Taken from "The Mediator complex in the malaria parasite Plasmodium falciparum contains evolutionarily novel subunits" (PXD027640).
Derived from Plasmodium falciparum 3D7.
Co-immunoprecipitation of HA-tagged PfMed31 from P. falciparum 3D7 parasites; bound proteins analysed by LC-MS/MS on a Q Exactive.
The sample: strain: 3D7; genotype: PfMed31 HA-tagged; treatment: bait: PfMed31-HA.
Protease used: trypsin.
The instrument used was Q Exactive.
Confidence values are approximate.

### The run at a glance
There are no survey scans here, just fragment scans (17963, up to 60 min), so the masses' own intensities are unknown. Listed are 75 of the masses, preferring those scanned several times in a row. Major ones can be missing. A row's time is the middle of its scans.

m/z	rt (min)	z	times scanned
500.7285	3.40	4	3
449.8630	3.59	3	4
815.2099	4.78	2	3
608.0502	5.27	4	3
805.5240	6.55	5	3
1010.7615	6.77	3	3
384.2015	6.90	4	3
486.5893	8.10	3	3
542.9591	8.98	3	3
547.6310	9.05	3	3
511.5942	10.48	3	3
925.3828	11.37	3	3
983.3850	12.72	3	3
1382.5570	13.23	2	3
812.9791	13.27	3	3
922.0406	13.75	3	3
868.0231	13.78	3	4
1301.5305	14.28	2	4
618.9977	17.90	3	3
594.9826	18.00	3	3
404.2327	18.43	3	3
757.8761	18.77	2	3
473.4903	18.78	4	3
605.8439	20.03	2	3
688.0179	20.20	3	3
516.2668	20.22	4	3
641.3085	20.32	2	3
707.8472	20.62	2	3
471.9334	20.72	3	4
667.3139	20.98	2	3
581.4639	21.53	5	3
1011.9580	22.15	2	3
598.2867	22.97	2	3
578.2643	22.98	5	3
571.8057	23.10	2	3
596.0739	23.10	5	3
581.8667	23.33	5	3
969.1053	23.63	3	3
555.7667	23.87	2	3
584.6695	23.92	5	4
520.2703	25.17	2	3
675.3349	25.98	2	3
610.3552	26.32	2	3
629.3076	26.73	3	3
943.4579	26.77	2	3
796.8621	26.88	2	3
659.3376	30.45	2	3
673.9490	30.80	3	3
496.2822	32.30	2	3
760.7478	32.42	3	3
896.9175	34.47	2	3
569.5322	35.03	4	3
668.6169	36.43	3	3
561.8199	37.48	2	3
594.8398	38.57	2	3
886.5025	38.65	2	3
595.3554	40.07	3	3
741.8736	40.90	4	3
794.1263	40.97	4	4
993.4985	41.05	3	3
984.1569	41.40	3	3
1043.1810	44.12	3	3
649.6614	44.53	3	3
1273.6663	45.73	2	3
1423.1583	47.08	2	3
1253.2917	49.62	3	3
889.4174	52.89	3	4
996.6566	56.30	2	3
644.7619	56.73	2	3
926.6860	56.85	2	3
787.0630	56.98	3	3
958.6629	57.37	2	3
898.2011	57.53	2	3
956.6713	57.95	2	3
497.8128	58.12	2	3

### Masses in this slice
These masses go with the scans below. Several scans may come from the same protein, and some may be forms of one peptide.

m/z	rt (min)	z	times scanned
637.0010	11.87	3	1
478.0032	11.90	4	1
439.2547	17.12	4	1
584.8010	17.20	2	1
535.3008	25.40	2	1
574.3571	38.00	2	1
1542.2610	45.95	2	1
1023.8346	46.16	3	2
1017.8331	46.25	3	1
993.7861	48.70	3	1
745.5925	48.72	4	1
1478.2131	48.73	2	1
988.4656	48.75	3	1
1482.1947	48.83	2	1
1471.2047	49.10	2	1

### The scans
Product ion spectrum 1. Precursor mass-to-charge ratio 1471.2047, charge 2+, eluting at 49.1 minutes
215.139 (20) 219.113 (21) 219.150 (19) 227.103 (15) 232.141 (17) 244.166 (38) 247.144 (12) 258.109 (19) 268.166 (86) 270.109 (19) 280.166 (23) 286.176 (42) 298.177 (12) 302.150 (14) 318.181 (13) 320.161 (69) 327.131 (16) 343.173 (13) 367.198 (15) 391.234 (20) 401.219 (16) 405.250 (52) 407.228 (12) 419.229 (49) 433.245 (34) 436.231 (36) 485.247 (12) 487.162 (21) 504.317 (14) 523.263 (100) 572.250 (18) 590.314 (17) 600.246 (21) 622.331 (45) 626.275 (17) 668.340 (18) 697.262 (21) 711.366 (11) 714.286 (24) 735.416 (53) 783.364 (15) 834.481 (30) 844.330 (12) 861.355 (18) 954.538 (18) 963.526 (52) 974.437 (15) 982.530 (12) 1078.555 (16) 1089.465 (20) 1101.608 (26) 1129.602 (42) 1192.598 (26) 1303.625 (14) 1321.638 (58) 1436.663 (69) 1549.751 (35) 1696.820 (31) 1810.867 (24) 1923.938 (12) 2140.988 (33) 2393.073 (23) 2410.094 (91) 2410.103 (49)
Best match: ITAFVPGDGC[+57.0215]LNFIDENDEVLVSGFGR [0.99]
From: 40S ribosomal protein S23, putative (PF3D7_0306900, O97248)
Peak labels:
y5 523.263
y22 2410.094
b3-H2O 268.166
y13 1436.663
TAF internal 320.161
y12 1321.638
y7 735.416
a4 405.250
y9 963.526
TAFV internal 419.229
y6 622.331
b3 286.176
y4 436.231
y14 1549.751
b4 433.245
y19 2140.988
y15 1696.820
y8 834.481
y11 1192.598
y16 1810.867
y22-NH3 2393.073
AF internal 219.113
PGDGC[+57.0215] internal 487.162
PGDGC[+57.0215]L internal 600.246
b2 215.139
PGD internal 270.109
FV-CO internal 219.150
y2 232.141
PGDG internal 327.131
FVPG internal 401.219
y10 1078.555
TAF-H2O internal 302.150
y12-H2O 1303.625
AFV internal 318.181
FV internal 247.144
y17 1923.938

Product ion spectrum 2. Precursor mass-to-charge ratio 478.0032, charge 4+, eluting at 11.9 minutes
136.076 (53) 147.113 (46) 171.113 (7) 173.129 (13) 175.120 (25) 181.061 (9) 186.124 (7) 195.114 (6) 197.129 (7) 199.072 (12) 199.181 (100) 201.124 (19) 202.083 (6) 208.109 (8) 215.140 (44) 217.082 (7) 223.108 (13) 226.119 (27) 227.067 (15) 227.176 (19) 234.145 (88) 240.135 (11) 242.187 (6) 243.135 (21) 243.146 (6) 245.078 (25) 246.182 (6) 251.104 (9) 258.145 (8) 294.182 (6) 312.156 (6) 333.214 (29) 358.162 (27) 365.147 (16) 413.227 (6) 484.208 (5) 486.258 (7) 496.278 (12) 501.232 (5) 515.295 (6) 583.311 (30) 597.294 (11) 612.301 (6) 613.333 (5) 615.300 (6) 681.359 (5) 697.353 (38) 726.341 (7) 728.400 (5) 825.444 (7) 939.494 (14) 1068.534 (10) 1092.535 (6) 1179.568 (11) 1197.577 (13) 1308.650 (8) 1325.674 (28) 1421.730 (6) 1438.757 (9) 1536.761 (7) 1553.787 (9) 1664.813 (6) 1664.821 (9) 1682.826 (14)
Best match: IIEDIKEENKNSYVSK [0.99]
From: 60S ribosomal protein L7ae/L30e, putative (PF3D7_0419800, Q8I1P0)
Peak labels:
a2 199.181
y2 234.145
imm. Y 136.076
y1 147.113
IE-CO internal 215.140
y6 697.353
y5 583.311
y3 333.214
y11 1325.674
IED internal 358.162
ED internal 245.078
IE internal 243.135
b2 227.176
NSY internal 365.147
ED-H2O internal 227.067
y8 939.494
y14 1682.826
SY-CO internal 223.108
y10 1197.577
y4 496.278
KE-H2O internal 240.135
y10-H2O 1179.568
y9 1068.534
y12 1438.757
SY internal 251.104
y13 1553.787
KE internal 258.145
y11-NH3 1308.650
ED-CO internal 217.082
EDIK internal 486.258
y7 825.444
y13-NH3 1536.761
IK internal 242.187
y14-H2O 1664.813
y12-NH3 1421.730
y7(2+) 413.227
NK internal 243.146
NS internal 202.083
KEEN internal 501.232

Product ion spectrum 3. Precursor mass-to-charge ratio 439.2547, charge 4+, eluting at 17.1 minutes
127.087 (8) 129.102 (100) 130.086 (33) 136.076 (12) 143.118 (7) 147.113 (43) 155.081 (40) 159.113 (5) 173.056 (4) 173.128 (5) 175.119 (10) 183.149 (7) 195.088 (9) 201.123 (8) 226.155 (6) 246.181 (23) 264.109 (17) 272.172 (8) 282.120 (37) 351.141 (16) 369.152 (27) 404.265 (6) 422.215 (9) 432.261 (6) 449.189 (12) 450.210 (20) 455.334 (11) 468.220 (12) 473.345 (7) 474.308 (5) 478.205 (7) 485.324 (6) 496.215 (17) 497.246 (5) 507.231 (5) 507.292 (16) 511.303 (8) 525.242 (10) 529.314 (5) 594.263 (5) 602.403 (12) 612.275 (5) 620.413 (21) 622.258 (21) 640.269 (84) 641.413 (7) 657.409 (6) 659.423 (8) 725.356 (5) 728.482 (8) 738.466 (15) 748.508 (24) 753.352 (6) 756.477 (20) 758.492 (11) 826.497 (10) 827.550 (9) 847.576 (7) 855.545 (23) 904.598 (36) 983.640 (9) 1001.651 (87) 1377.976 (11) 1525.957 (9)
Best match: SGHSVGDLPGVKFKVVK [0.99]
From: 40S ribosomal protein S23, putative (PF3D7_0306900, O97248)
Peak labels:
y1-H2O 129.102
y9 1001.651
b7 640.269
y1 147.113
PG internal 155.081
b3 282.120
y8 904.598
y1-NH3 130.086
b4 369.152
y6 748.508
y2 246.181
b7-H2O 622.258
y5 620.413
b5-H2O 450.210
b3-H2O 264.109
b4-H2O 351.141
b5 468.220
y4-H2O 455.334
b6 525.242
GH internal 195.088
PG-CO internal 127.087
y4 473.345
y7 847.576
GVKF internal 432.261
PGVKFK internal 657.409
KFK internal 404.265
b8 753.352
PGVKF internal 529.314
y3(2+) 173.128
a7 612.275
b6-H2O 507.231
a8 725.356
FKVV internal 474.308
a6 497.246
GD internal 173.056

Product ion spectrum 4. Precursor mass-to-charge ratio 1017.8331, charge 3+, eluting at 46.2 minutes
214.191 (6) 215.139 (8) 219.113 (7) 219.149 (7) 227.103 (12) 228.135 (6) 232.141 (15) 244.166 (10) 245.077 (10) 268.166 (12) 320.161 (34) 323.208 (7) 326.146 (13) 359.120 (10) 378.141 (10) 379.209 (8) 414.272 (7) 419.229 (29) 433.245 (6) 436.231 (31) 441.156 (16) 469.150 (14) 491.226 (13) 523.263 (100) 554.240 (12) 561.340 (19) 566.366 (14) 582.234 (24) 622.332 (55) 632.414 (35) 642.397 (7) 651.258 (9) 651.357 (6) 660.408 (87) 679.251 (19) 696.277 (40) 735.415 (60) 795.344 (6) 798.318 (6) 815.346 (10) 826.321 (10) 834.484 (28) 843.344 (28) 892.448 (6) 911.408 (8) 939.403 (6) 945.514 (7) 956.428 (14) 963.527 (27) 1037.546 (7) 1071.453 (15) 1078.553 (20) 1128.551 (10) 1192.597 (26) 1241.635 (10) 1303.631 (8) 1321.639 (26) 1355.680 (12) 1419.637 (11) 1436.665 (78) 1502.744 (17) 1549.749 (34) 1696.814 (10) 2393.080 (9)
Relative to scan 1, this peptide measures about 110.08 Da heavier. Shared peaks include that scan's y8, y9, y10, y11, y12, y13, y14 and y15.
Best match: KITAFVPGD[-18.0106]GC[+57.0215]LNFIDENDEVLVSGFGR [0.85]
From: 40S ribosomal protein S23, putative (PF3D7_0306900, O97248)
Peak labels:
y5 523.263
b6 660.408
y13 1436.665
y7 735.415
y6 622.332
a6 632.414
TAF internal 320.161
y14 1549.749
y4 436.231
TAFV internal 419.229
y8 834.484
y9 963.527
y12 1321.639
y11 1192.597
PGD[-18.0106]GC[+57.0215]L internal 582.234
y10 1078.553
b5 561.340
b14 1502.744
y2 232.141
PGD[-18.0106]GC[+57.0215] internal 469.150
b13 1355.680
y13-NH3 1419.637
y15 1696.814
b12 1241.635
DEN internal 359.120
DE internal 245.077
b11 1128.551
y12-H2O 1303.631
IT internal 215.139
y3 379.209
b6-H2O 642.397
b4 414.272
AF internal 219.113
y9-H2O 945.514
ITAF internal 433.245
LN internal 228.135
a2 214.191

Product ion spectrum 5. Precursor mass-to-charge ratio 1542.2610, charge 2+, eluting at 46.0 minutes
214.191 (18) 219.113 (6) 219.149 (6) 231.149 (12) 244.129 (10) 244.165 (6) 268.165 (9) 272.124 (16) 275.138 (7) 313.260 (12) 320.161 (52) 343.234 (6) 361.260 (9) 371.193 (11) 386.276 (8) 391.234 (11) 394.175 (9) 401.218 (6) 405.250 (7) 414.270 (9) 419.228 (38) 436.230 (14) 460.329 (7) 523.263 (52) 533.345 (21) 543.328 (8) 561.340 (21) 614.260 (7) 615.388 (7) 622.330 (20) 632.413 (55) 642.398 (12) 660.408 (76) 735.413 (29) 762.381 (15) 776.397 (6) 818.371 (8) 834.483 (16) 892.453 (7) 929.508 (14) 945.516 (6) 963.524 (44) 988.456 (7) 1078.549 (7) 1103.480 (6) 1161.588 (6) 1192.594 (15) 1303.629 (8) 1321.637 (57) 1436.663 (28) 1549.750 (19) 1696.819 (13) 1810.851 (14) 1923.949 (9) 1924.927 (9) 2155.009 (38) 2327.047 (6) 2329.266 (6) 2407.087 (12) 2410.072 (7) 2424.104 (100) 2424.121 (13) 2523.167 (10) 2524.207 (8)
Relative to scan 4, this peptide measures about 32.03 Da heavier. The peaks in common include scan 4's y8, y9, y10, y11, y12, y13, y14 and y15.
Best match: KITAFVPGDGC[+71.0371]LNFIDENDEVLVSGFGR [0.75]
From: 40S ribosomal protein S23, putative (PF3D7_0306900, O97248), if the peptide is right
Peak labels:
b6 660.408
y12 1321.637
a6 632.413
TAF internal 320.161
y5 523.263
y9 963.524
y19 2155.009
TAFV internal 419.228
y7 735.413
y13 1436.663
b5 561.340
a5 533.345
y6 622.330
y14 1549.750
a2 214.191
y8 834.483
y11 1192.594
y16 1810.851
b9 929.508
y4 436.230
y15 1696.819
y22 2424.121
b6-H2O 642.398
y22-NH3 2407.087
y23 2523.167
VSG internal 244.129
y17 1923.949
b4 414.270
a4 386.276
b5-H2O 543.328
y12-H2O 1303.629
PGDGC[+71.0371]L internal 614.260
y10 1078.549
y21 2327.047
y9-H2O 945.516
FVPG internal 401.218
b3 343.234
AF internal 219.113

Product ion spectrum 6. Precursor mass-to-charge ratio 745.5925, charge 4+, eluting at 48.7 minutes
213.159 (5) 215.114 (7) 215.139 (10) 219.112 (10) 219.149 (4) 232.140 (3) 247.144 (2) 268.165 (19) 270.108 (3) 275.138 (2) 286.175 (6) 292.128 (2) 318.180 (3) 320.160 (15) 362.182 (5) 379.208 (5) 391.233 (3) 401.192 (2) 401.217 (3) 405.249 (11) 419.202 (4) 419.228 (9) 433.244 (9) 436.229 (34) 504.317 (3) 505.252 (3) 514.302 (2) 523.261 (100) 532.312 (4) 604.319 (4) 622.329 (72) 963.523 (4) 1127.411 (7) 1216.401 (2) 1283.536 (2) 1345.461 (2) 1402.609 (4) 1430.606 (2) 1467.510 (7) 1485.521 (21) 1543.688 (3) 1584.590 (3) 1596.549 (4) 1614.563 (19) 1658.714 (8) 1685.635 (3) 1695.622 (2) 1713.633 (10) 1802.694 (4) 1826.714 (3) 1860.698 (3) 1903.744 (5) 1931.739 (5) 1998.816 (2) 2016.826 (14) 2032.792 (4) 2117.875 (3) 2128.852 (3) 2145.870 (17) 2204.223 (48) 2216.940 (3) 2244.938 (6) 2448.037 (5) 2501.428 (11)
Against scan 1, the neutral mass is about 37.95 Da heavier. Recurring here: scan 1's b2, b3, b4, y2, y4, y5, y6 and y9. Moved by the same mass: that scan's y22 to 2448.037.
Best match: ITAFVPGDGC[+57.0215]LNFIDENDEVLVSGFGR and a calcium ion in place of two protons (+37.947 Da), position not fixed by the fragments [0.90]
From: 40S ribosomal protein S23, putative (PF3D7_0306900, O97248)
Peak labels:
y5 523.261
y6 622.329
y4 436.229
b3-H2O 268.165
b19 2145.870
TAF internal 320.160
b18 2016.826
a4 405.249
b2 215.139
AF internal 219.112
TAFV internal 419.228
b4 433.244
b15 1658.714
y2-NH3 215.114
b20 2244.938
b3 286.175
y3 379.208
y22 2448.037
VL internal 213.159
y3-NH3 362.182
b5 532.312
a13 1402.609
FV-CO internal 219.149
y4-NH3 419.202
y9 963.523
y6-H2O 604.319
a19 2117.875
b19-NH3 2128.852
b14 1543.688
y2 232.140
y5-H2O 505.252
AFV internal 318.180
a20 2216.940
FVPG internal 401.217
a5 504.317
b12 1283.536
b13 1430.606
FV internal 247.144
b5-H2O 514.302
b18-H2O 1998.816
SGF internal 292.128

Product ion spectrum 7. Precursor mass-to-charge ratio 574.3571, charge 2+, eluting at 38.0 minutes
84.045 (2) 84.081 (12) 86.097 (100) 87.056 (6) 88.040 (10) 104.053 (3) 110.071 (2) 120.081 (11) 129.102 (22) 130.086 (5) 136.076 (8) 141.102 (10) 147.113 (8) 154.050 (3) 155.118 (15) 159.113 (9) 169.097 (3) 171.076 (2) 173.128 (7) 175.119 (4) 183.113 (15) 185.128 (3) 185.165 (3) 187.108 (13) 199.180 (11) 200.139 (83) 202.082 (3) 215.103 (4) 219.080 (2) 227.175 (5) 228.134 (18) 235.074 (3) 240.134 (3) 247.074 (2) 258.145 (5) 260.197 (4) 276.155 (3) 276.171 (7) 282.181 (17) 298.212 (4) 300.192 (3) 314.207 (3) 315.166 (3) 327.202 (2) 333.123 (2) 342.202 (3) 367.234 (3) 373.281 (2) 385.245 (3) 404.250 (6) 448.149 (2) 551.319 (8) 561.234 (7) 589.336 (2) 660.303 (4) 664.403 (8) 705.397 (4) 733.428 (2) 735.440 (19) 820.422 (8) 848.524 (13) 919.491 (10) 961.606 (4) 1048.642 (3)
Best match: VSLLALFKEK [0.99]
From: 40S ribosomal protein S23, putative (PF3D7_0306900, O97248)
Peak labels:
imm. L/I 86.097
y1-H2O 129.102
y6 735.440
b3-H2O 282.181
y7 848.524
b2 187.108
imm. K-NH3 84.081
LL-CO internal 199.180
imm. F 120.081
a2 159.113
y1 147.113
y4 551.319
y5 664.403
FK internal 276.171
y3 404.250
y1-NH3 130.086
LL internal 227.175
y2-H2O 258.145
LLA internal 298.212
y8 961.606
b3 300.192
y9 1048.642
SLL internal 314.207
LA internal 185.128
b2-H2O 169.097
y2 276.155
SLLA internal 385.245
imm. E-H2O 84.045
Probably mixed in: NIVDMSNLIK, 2+, precursor 573.81. Ions: b2 228.134, y2 260.197, b3 327.202, y3 373.281, b6 660.303, y6 705.397, y7 820.422, y8 919.491

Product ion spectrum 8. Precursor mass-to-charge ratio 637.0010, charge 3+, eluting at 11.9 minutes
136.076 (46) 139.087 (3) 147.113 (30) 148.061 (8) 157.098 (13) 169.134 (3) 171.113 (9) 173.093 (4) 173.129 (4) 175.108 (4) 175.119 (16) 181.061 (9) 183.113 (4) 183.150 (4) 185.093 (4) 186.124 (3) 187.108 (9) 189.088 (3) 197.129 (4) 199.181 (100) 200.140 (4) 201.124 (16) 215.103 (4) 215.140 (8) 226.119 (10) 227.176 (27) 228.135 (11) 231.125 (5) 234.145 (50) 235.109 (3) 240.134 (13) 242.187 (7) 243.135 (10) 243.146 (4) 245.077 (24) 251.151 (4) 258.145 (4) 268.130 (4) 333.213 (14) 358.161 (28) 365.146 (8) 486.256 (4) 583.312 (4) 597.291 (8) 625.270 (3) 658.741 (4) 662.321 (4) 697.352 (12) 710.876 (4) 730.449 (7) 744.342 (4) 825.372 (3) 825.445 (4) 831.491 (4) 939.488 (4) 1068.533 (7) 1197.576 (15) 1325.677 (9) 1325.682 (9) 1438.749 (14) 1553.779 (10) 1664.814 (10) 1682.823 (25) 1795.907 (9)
The same neutral mass as scan 2, at another charge and at about the same time. The peaks in common include that scan's y7, y8, y9, y10, y11, y12, y13 and y14.
Best match: IIEDIKEENKNSYVSK [0.99]
From: 60S ribosomal protein L7ae/L30e, putative (PF3D7_0419800, Q8I1P0)
Peak labels:
a2 199.181
y2 234.145
imm. Y 136.076
y1 147.113
IED internal 358.161
b2 227.176
y14 1682.823
ED internal 245.077
y10 1197.576
y3 333.213
y12 1438.749
KE-H2O internal 240.134
y6 697.352
y14-H2O 1664.814
y13 1553.779
IE internal 243.135
y15 1795.907
VS internal 187.108
y11 1325.677
IE-CO internal 215.140
NSY internal 365.146
y9 1068.533
IK internal 242.187
y5 583.312
KE internal 258.145
y8 939.488
EDIK internal 486.256
y7 825.445
NK internal 243.146
y12-H2O(2+) 710.876

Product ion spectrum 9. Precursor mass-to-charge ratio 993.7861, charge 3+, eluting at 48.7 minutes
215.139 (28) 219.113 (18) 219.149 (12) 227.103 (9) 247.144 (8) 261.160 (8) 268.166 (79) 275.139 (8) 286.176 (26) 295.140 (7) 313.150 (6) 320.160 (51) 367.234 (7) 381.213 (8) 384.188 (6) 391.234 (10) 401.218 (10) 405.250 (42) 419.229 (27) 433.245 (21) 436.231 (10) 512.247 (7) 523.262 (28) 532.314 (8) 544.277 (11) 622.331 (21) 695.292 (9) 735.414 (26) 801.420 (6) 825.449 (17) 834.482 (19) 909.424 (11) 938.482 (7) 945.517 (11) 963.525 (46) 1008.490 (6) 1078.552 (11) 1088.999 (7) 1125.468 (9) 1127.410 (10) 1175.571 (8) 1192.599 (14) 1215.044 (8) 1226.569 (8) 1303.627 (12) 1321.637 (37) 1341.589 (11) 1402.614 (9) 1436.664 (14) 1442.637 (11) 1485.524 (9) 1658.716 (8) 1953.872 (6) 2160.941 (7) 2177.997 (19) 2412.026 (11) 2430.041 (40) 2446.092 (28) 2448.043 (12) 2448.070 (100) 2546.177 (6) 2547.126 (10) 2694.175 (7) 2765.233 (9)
Same neutral mass as scan 6, at another charge and at about the same time. The peaks in common include scan 6's b4, b5, b15, y4, y5, y6, y9 and y22.
Best match: ITAFVPGDGC[+57.0215]LNFIDENDEVLVSGFGR with a calcium ion in place of two protons (+37.947 Da) (unlocalised) [0.90]
From: 40S ribosomal protein S23, putative (PF3D7_0306900, O97248)
Peak labels:
b3-H2O 268.166
TAF internal 320.160
y9 963.525
a4 405.250
y22-H2O 2430.041
y12 1321.637
b2 215.139
y5 523.262
TAFV internal 419.229
b3 286.176
y7 735.414
b4 433.245
y6 622.331
y8 834.482
AF internal 219.113
y11 1192.599
y13 1436.664
FV-CO internal 219.149
y12-H2O 1303.627
y22 2448.043
y10 1078.552
y9-H2O 945.517
y23 2547.126
FVPG internal 401.218
y4 436.231
y25 2765.233
y11-NH3 1175.571
FI internal 261.160
b15 1658.716
b5 532.314
FV internal 247.144
y24 2694.175

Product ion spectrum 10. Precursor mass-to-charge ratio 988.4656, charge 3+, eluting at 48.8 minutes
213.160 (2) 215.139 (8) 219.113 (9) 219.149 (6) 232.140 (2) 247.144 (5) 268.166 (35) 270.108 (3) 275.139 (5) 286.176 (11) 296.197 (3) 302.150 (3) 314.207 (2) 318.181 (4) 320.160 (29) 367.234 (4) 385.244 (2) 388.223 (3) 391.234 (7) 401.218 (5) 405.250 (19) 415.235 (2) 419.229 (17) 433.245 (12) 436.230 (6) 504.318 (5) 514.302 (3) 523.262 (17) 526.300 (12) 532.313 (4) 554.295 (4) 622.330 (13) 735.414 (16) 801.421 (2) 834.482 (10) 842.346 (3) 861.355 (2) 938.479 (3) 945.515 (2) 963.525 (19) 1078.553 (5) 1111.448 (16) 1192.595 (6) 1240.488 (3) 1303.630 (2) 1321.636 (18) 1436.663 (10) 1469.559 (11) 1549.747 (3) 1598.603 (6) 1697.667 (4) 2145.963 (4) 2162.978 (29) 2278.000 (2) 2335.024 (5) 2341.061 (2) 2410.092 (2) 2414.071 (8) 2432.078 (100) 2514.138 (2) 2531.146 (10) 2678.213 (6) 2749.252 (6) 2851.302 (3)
Best match: unknown

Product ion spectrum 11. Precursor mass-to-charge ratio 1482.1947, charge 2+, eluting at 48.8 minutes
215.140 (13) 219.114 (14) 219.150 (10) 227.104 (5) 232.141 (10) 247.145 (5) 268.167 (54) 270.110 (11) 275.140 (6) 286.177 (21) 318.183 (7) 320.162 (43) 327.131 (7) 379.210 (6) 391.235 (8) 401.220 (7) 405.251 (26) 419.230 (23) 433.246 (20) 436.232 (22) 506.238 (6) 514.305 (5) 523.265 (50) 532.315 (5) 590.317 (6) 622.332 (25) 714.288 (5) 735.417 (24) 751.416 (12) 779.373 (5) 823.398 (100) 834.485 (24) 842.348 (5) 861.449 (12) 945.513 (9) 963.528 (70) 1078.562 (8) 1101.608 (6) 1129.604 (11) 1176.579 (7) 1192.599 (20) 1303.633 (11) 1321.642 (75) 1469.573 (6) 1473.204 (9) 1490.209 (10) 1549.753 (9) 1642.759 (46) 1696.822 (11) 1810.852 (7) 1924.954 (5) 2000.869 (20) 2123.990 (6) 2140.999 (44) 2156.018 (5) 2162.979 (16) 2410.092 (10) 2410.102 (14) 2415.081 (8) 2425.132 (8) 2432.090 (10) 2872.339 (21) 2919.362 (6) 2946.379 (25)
Compared with scan 1, the neutral mass is about 21.98 Da heavier. Recurring here: that scan's y9, y10, y11, y12, y14, y15, y16 and y19. Moved by the same mass: that scan's y22 to 2432.090.
Best match: ITAFVPGDGC[+57.0215]LNFIDENDEVLVSGFGR with a sodium ion in place of a proton (+21.982 Da) (unlocalised) [0.90]
From: 40S ribosomal protein S23, putative (PF3D7_0306900, O97248)
Peak labels:
b8 823.398
y12 1321.642
y9 963.528
b3-H2O 268.167
y5 523.265
b15 1642.759
y19 2140.999
TAF internal 320.162
a4 405.251
y6 622.332
y8 834.485
y7 735.417
TAFV internal 419.230
y4 436.232
b3 286.177
b4 433.246
b18 2000.869
y11 1192.599
AF internal 219.114
b2 215.140
y15 1696.822
y12-H2O 1303.633
y22 2432.090
y2 232.141
FV-CO internal 219.150
y14 1549.753
y9-H2O 945.513
precursor-H2O(2+) 1473.204
y10 1078.562
y16 1810.852
FVPG internal 401.220
AFV internal 318.183
y3 379.210
y19-NH3 2123.990
y5-NH3 506.238
FV internal 247.145
b5-H2O 514.305
b5 532.315

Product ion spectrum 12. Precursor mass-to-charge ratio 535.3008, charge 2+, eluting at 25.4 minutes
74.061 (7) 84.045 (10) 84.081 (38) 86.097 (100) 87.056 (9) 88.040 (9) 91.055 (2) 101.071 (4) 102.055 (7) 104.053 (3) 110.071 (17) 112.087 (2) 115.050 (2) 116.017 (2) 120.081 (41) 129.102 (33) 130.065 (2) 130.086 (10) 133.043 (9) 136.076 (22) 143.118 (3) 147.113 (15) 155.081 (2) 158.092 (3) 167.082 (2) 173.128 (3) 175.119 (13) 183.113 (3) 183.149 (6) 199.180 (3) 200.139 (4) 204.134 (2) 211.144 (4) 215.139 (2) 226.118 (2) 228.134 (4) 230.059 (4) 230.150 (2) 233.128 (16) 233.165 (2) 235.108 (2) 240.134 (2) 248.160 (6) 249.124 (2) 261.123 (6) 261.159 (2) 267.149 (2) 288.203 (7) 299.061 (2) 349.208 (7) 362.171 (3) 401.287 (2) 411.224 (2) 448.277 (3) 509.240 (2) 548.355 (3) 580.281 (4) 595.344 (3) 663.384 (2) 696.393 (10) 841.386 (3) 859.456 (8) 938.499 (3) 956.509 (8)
Best match: IPYTFVTTK [0.99]
From: 60S ribosomal protein L7ae/L30e, putative (PF3D7_0419800, Q8I1P0)
Peak labels:
imm. L/I 86.097
imm. F 120.081
imm. K-NH3 84.081
y1-H2O 129.102
imm. Y 136.076
PY-CO internal 233.128
y1 147.113
y6 696.393
y1-NH3 130.086
y8 956.509
y7 859.456
imm. T 74.061
y3 349.208
a2 183.149
y2 248.160
PY internal 261.123
b2 211.144
y4 448.277
y5 595.344
y8-H2O 938.499
PYT internal 362.171
TF internal 249.124
y2-H2O 230.150
PYTF internal 509.240

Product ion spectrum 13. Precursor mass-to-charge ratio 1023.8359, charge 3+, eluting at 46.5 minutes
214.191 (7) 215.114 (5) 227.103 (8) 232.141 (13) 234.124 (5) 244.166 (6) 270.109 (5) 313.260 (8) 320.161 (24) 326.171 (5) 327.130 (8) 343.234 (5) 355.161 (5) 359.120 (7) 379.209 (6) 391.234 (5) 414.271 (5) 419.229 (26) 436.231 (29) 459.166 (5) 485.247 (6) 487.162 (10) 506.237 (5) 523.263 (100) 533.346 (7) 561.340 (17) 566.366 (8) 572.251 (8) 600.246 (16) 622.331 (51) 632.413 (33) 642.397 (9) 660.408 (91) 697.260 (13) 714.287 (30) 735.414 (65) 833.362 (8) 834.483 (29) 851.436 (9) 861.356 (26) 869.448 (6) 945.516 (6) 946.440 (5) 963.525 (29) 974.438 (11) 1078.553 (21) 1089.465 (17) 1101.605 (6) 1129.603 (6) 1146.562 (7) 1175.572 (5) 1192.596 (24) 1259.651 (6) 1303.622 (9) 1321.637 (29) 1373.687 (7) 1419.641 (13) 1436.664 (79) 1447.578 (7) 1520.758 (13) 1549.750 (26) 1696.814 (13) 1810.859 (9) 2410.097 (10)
Compared with scan 4, the neutral mass is about 18.01 Da heavier. Shared peaks include scan 4's y8, y9, y10, y11, y12, y13, y14 and y15. Moved by the same mass: that scan's b11 to 1146.562, b12 to 1259.651, b13 to 1373.687, b14 to 1520.758.
Best match: KITAFVPGDGC[+57.0215]LNFIDENDEVLVSGFGR [0.99]
From: 40S ribosomal protein S23, putative (PF3D7_0306900, O97248)
Peak labels:
y5 523.263
b6 660.408
y13 1436.664
y7 735.414
y6 622.331
a6 632.413
y8 834.483
y9 963.525
y4 436.231
y12 1321.637
TAFV internal 419.229
y14 1549.750
y11 1192.596
TAF internal 320.161
y10 1078.553
b5 561.340
PGDGC[+57.0215]L internal 600.246
b14 1520.758
y13-NH3 1419.641
y2 232.141
y15 1696.814
PGDGC[+57.0215] internal 487.162
y22 2410.097
b6-H2O 642.397
y16 1810.859
y12-H2O 1303.622
PGDG internal 327.130
b11 1146.562
a2 214.191
a5 533.346
b13 1373.687
DEN internal 359.120
y3 379.209
y9-H2O 945.516
b12 1259.651
b4 414.271
y2-NH3 215.114
y11-NH3 1175.572
y5-NH3 506.237
PGD internal 270.109
b3 343.234

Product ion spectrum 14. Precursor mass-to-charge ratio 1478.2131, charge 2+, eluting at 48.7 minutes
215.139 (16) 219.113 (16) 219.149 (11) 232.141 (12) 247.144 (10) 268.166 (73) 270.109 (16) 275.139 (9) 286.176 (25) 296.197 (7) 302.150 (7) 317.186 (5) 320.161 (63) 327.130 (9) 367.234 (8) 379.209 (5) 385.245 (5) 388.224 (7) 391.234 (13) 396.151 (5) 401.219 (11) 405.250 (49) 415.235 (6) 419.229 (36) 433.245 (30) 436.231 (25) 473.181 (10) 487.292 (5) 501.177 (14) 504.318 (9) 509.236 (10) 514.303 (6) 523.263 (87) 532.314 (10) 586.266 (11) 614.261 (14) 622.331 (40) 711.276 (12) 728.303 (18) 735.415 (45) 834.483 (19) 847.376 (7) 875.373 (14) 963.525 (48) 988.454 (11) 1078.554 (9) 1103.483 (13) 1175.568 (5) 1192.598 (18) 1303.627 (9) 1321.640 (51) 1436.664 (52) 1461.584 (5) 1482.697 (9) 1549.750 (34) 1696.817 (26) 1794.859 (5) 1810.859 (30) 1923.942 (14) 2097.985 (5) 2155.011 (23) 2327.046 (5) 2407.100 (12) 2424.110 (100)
Relative to scan 1, this peptide measures about 14.02 Da heavier. The peaks in common include scan 1's y10, y11, y12, y13, y14, y15, y16 and y17. Moved by the same mass: that scan's y19 to 2155.011, y22 to 2424.110.
Best match: ITAFVPGDGC[+71.0371]LNFIDENDEVLVSGFGR [0.90]
From: 40S ribosomal protein S23, putative (PF3D7_0306900, O97248)
Peak labels:
y22 2424.110
y5 523.263
b3-H2O 268.166
TAF internal 320.161
y13 1436.664
y12 1321.640
a4 405.250
y9 963.525
y7 735.415
y6 622.331
TAFV internal 419.229
y14 1549.750
y16 1810.859
b4 433.245
y15 1696.817
b3 286.176
y4 436.231
y19 2155.011
y8 834.483
y11 1192.598
AF internal 219.113
b2 215.139
PGD internal 270.109
y17 1923.942
PGDGC[+71.0371]L internal 614.261
PGDGC[+71.0371] internal 501.177
y2 232.141
y22-NH3 2407.100
FV-CO internal 219.149
FVPG internal 401.219
FV internal 247.144
b5 532.314
PGDG internal 327.130
y12-H2O 1303.627
y10 1078.554
a5 504.318
TAF-H2O internal 302.150
b5-H2O 514.303
b4-H2O 415.235
y3 379.209
y18 2097.985
y11-NH3 1175.568
y21 2327.046

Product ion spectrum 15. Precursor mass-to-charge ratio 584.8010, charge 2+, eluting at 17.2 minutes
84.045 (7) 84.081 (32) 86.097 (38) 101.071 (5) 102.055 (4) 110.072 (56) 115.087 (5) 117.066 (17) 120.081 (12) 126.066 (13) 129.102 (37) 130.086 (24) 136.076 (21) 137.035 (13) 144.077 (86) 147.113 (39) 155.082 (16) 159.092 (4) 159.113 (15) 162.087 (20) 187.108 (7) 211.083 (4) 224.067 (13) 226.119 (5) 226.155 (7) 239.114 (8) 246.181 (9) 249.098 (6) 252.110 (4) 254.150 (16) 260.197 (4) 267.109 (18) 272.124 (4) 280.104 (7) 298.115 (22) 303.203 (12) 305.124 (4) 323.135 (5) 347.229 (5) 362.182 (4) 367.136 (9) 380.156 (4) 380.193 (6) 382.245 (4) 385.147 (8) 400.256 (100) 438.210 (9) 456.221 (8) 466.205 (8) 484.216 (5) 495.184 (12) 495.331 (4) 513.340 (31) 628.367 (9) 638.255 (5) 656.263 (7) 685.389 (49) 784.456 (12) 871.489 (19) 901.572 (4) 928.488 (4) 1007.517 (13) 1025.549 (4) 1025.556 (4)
Best match: SGH[+15.9949]SVGDLPGVK [0.75]
From: 40S ribosomal protein S23, putative (PF3D7_0306900, O97248), if the peptide is right
Peak labels:
y4 400.256
imm. H 110.072
y7 685.389
y1 147.113
imm. L/I 86.097
y1-H2O 129.102
imm. K-NH3 84.081
y5 513.340
y1-NH3 130.086
b3 298.115
y9 871.489
a2 117.066
PGV internal 254.150
PG internal 155.082
SV-CO internal 159.113
y10-NH3 1007.517
y3 303.203
y8 784.456
b4-H2O 367.136
y2 246.181
y6 628.367
b5-H2O 466.205
b4 385.147
a5 456.221
SV internal 187.108
b3-H2O 280.104
b7 656.263
b7-H2O 638.255
b5 484.216
GH[+15.9949] internal 211.083
VGD internal 272.124
y4-H2O 382.245

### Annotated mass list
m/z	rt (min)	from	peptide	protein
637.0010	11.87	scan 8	IIEDIKEENKNSYVSK	60S ribosomal protein L7ae/L30e, putative (Q8I1P0)
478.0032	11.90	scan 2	IIEDIKEENKNSYVSK	60S ribosomal protein L7ae/L30e, putative (Q8I1P0)
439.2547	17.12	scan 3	SGHSVGDLPGVKFKVVK	40S ribosomal protein S23, putative (O97248)
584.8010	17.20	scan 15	SGH[+15.9949]SVGDLPGVK (uncertain)	40S ribosomal protein S23, putative (O97248), if the peptide is right
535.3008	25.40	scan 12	IPYTFVTTK	60S ribosomal protein L7ae/L30e, putative (Q8I1P0)
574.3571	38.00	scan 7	VSLLALFKEK	40S ribosomal protein S23, putative (O97248)
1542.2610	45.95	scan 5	KITAFVPGDGC[+71.0371]LNFIDENDEVLVSGFGR (uncertain)	40S ribosomal protein S23, putative (O97248), if the peptide is right
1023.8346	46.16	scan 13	KITAFVPGDGC[+57.0215]LNFIDENDEVLVSGFGR	40S ribosomal protein S23, putative (O97248)
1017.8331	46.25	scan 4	KITAFVPGD[-18.0106]GC[+57.0215]LNFIDENDEVLVSGFGR	40S ribosomal protein S23, putative (O97248)
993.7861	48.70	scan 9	ITAFVPGDGC[+57.0215]LNFIDENDEVLVSGFGR plus a calcium ion in place of two protons (+37.947 Da), site not determined	40S ribosomal protein S23, putative (O97248)
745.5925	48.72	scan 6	ITAFVPGDGC[+57.0215]LNFIDENDEVLVSGFGR with a calcium ion in place of two protons (+37.947 Da) (unlocalised)	40S ribosomal protein S23, putative (O97248)
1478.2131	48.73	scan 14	ITAFVPGDGC[+71.0371]LNFIDENDEVLVSGFGR	40S ribosomal protein S23, putative (O97248)
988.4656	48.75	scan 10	no label	-
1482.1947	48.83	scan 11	ITAFVPGDGC[+57.0215]LNFIDENDEVLVSGFGR with a sodium ion in place of a proton (+21.982 Da); the site is not settled	40S ribosomal protein S23, putative (O97248)
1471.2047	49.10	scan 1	ITAFVPGDGC[+57.0215]LNFIDENDEVLVSGFGR	40S ribosomal protein S23, putative (O97248)

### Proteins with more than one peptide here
- Scans 1, 3, 4, 6, 7, 9, 11, 13 and 14: 4 peptides of 40S ribosomal protein S23, putative (PF3D7_0306900, O97248). These scans cover residues 82-126 and 130-139 of its 145 residues. Scans 5 and 15 may belong here too.
- Scans 2, 8 and 12: 2 peptides of 60S ribosomal protein L7ae/L30e, putative (PF3D7_0419800, Q8I1P0). These scans cover residues 55-70 and 164-172 of its 236 residues.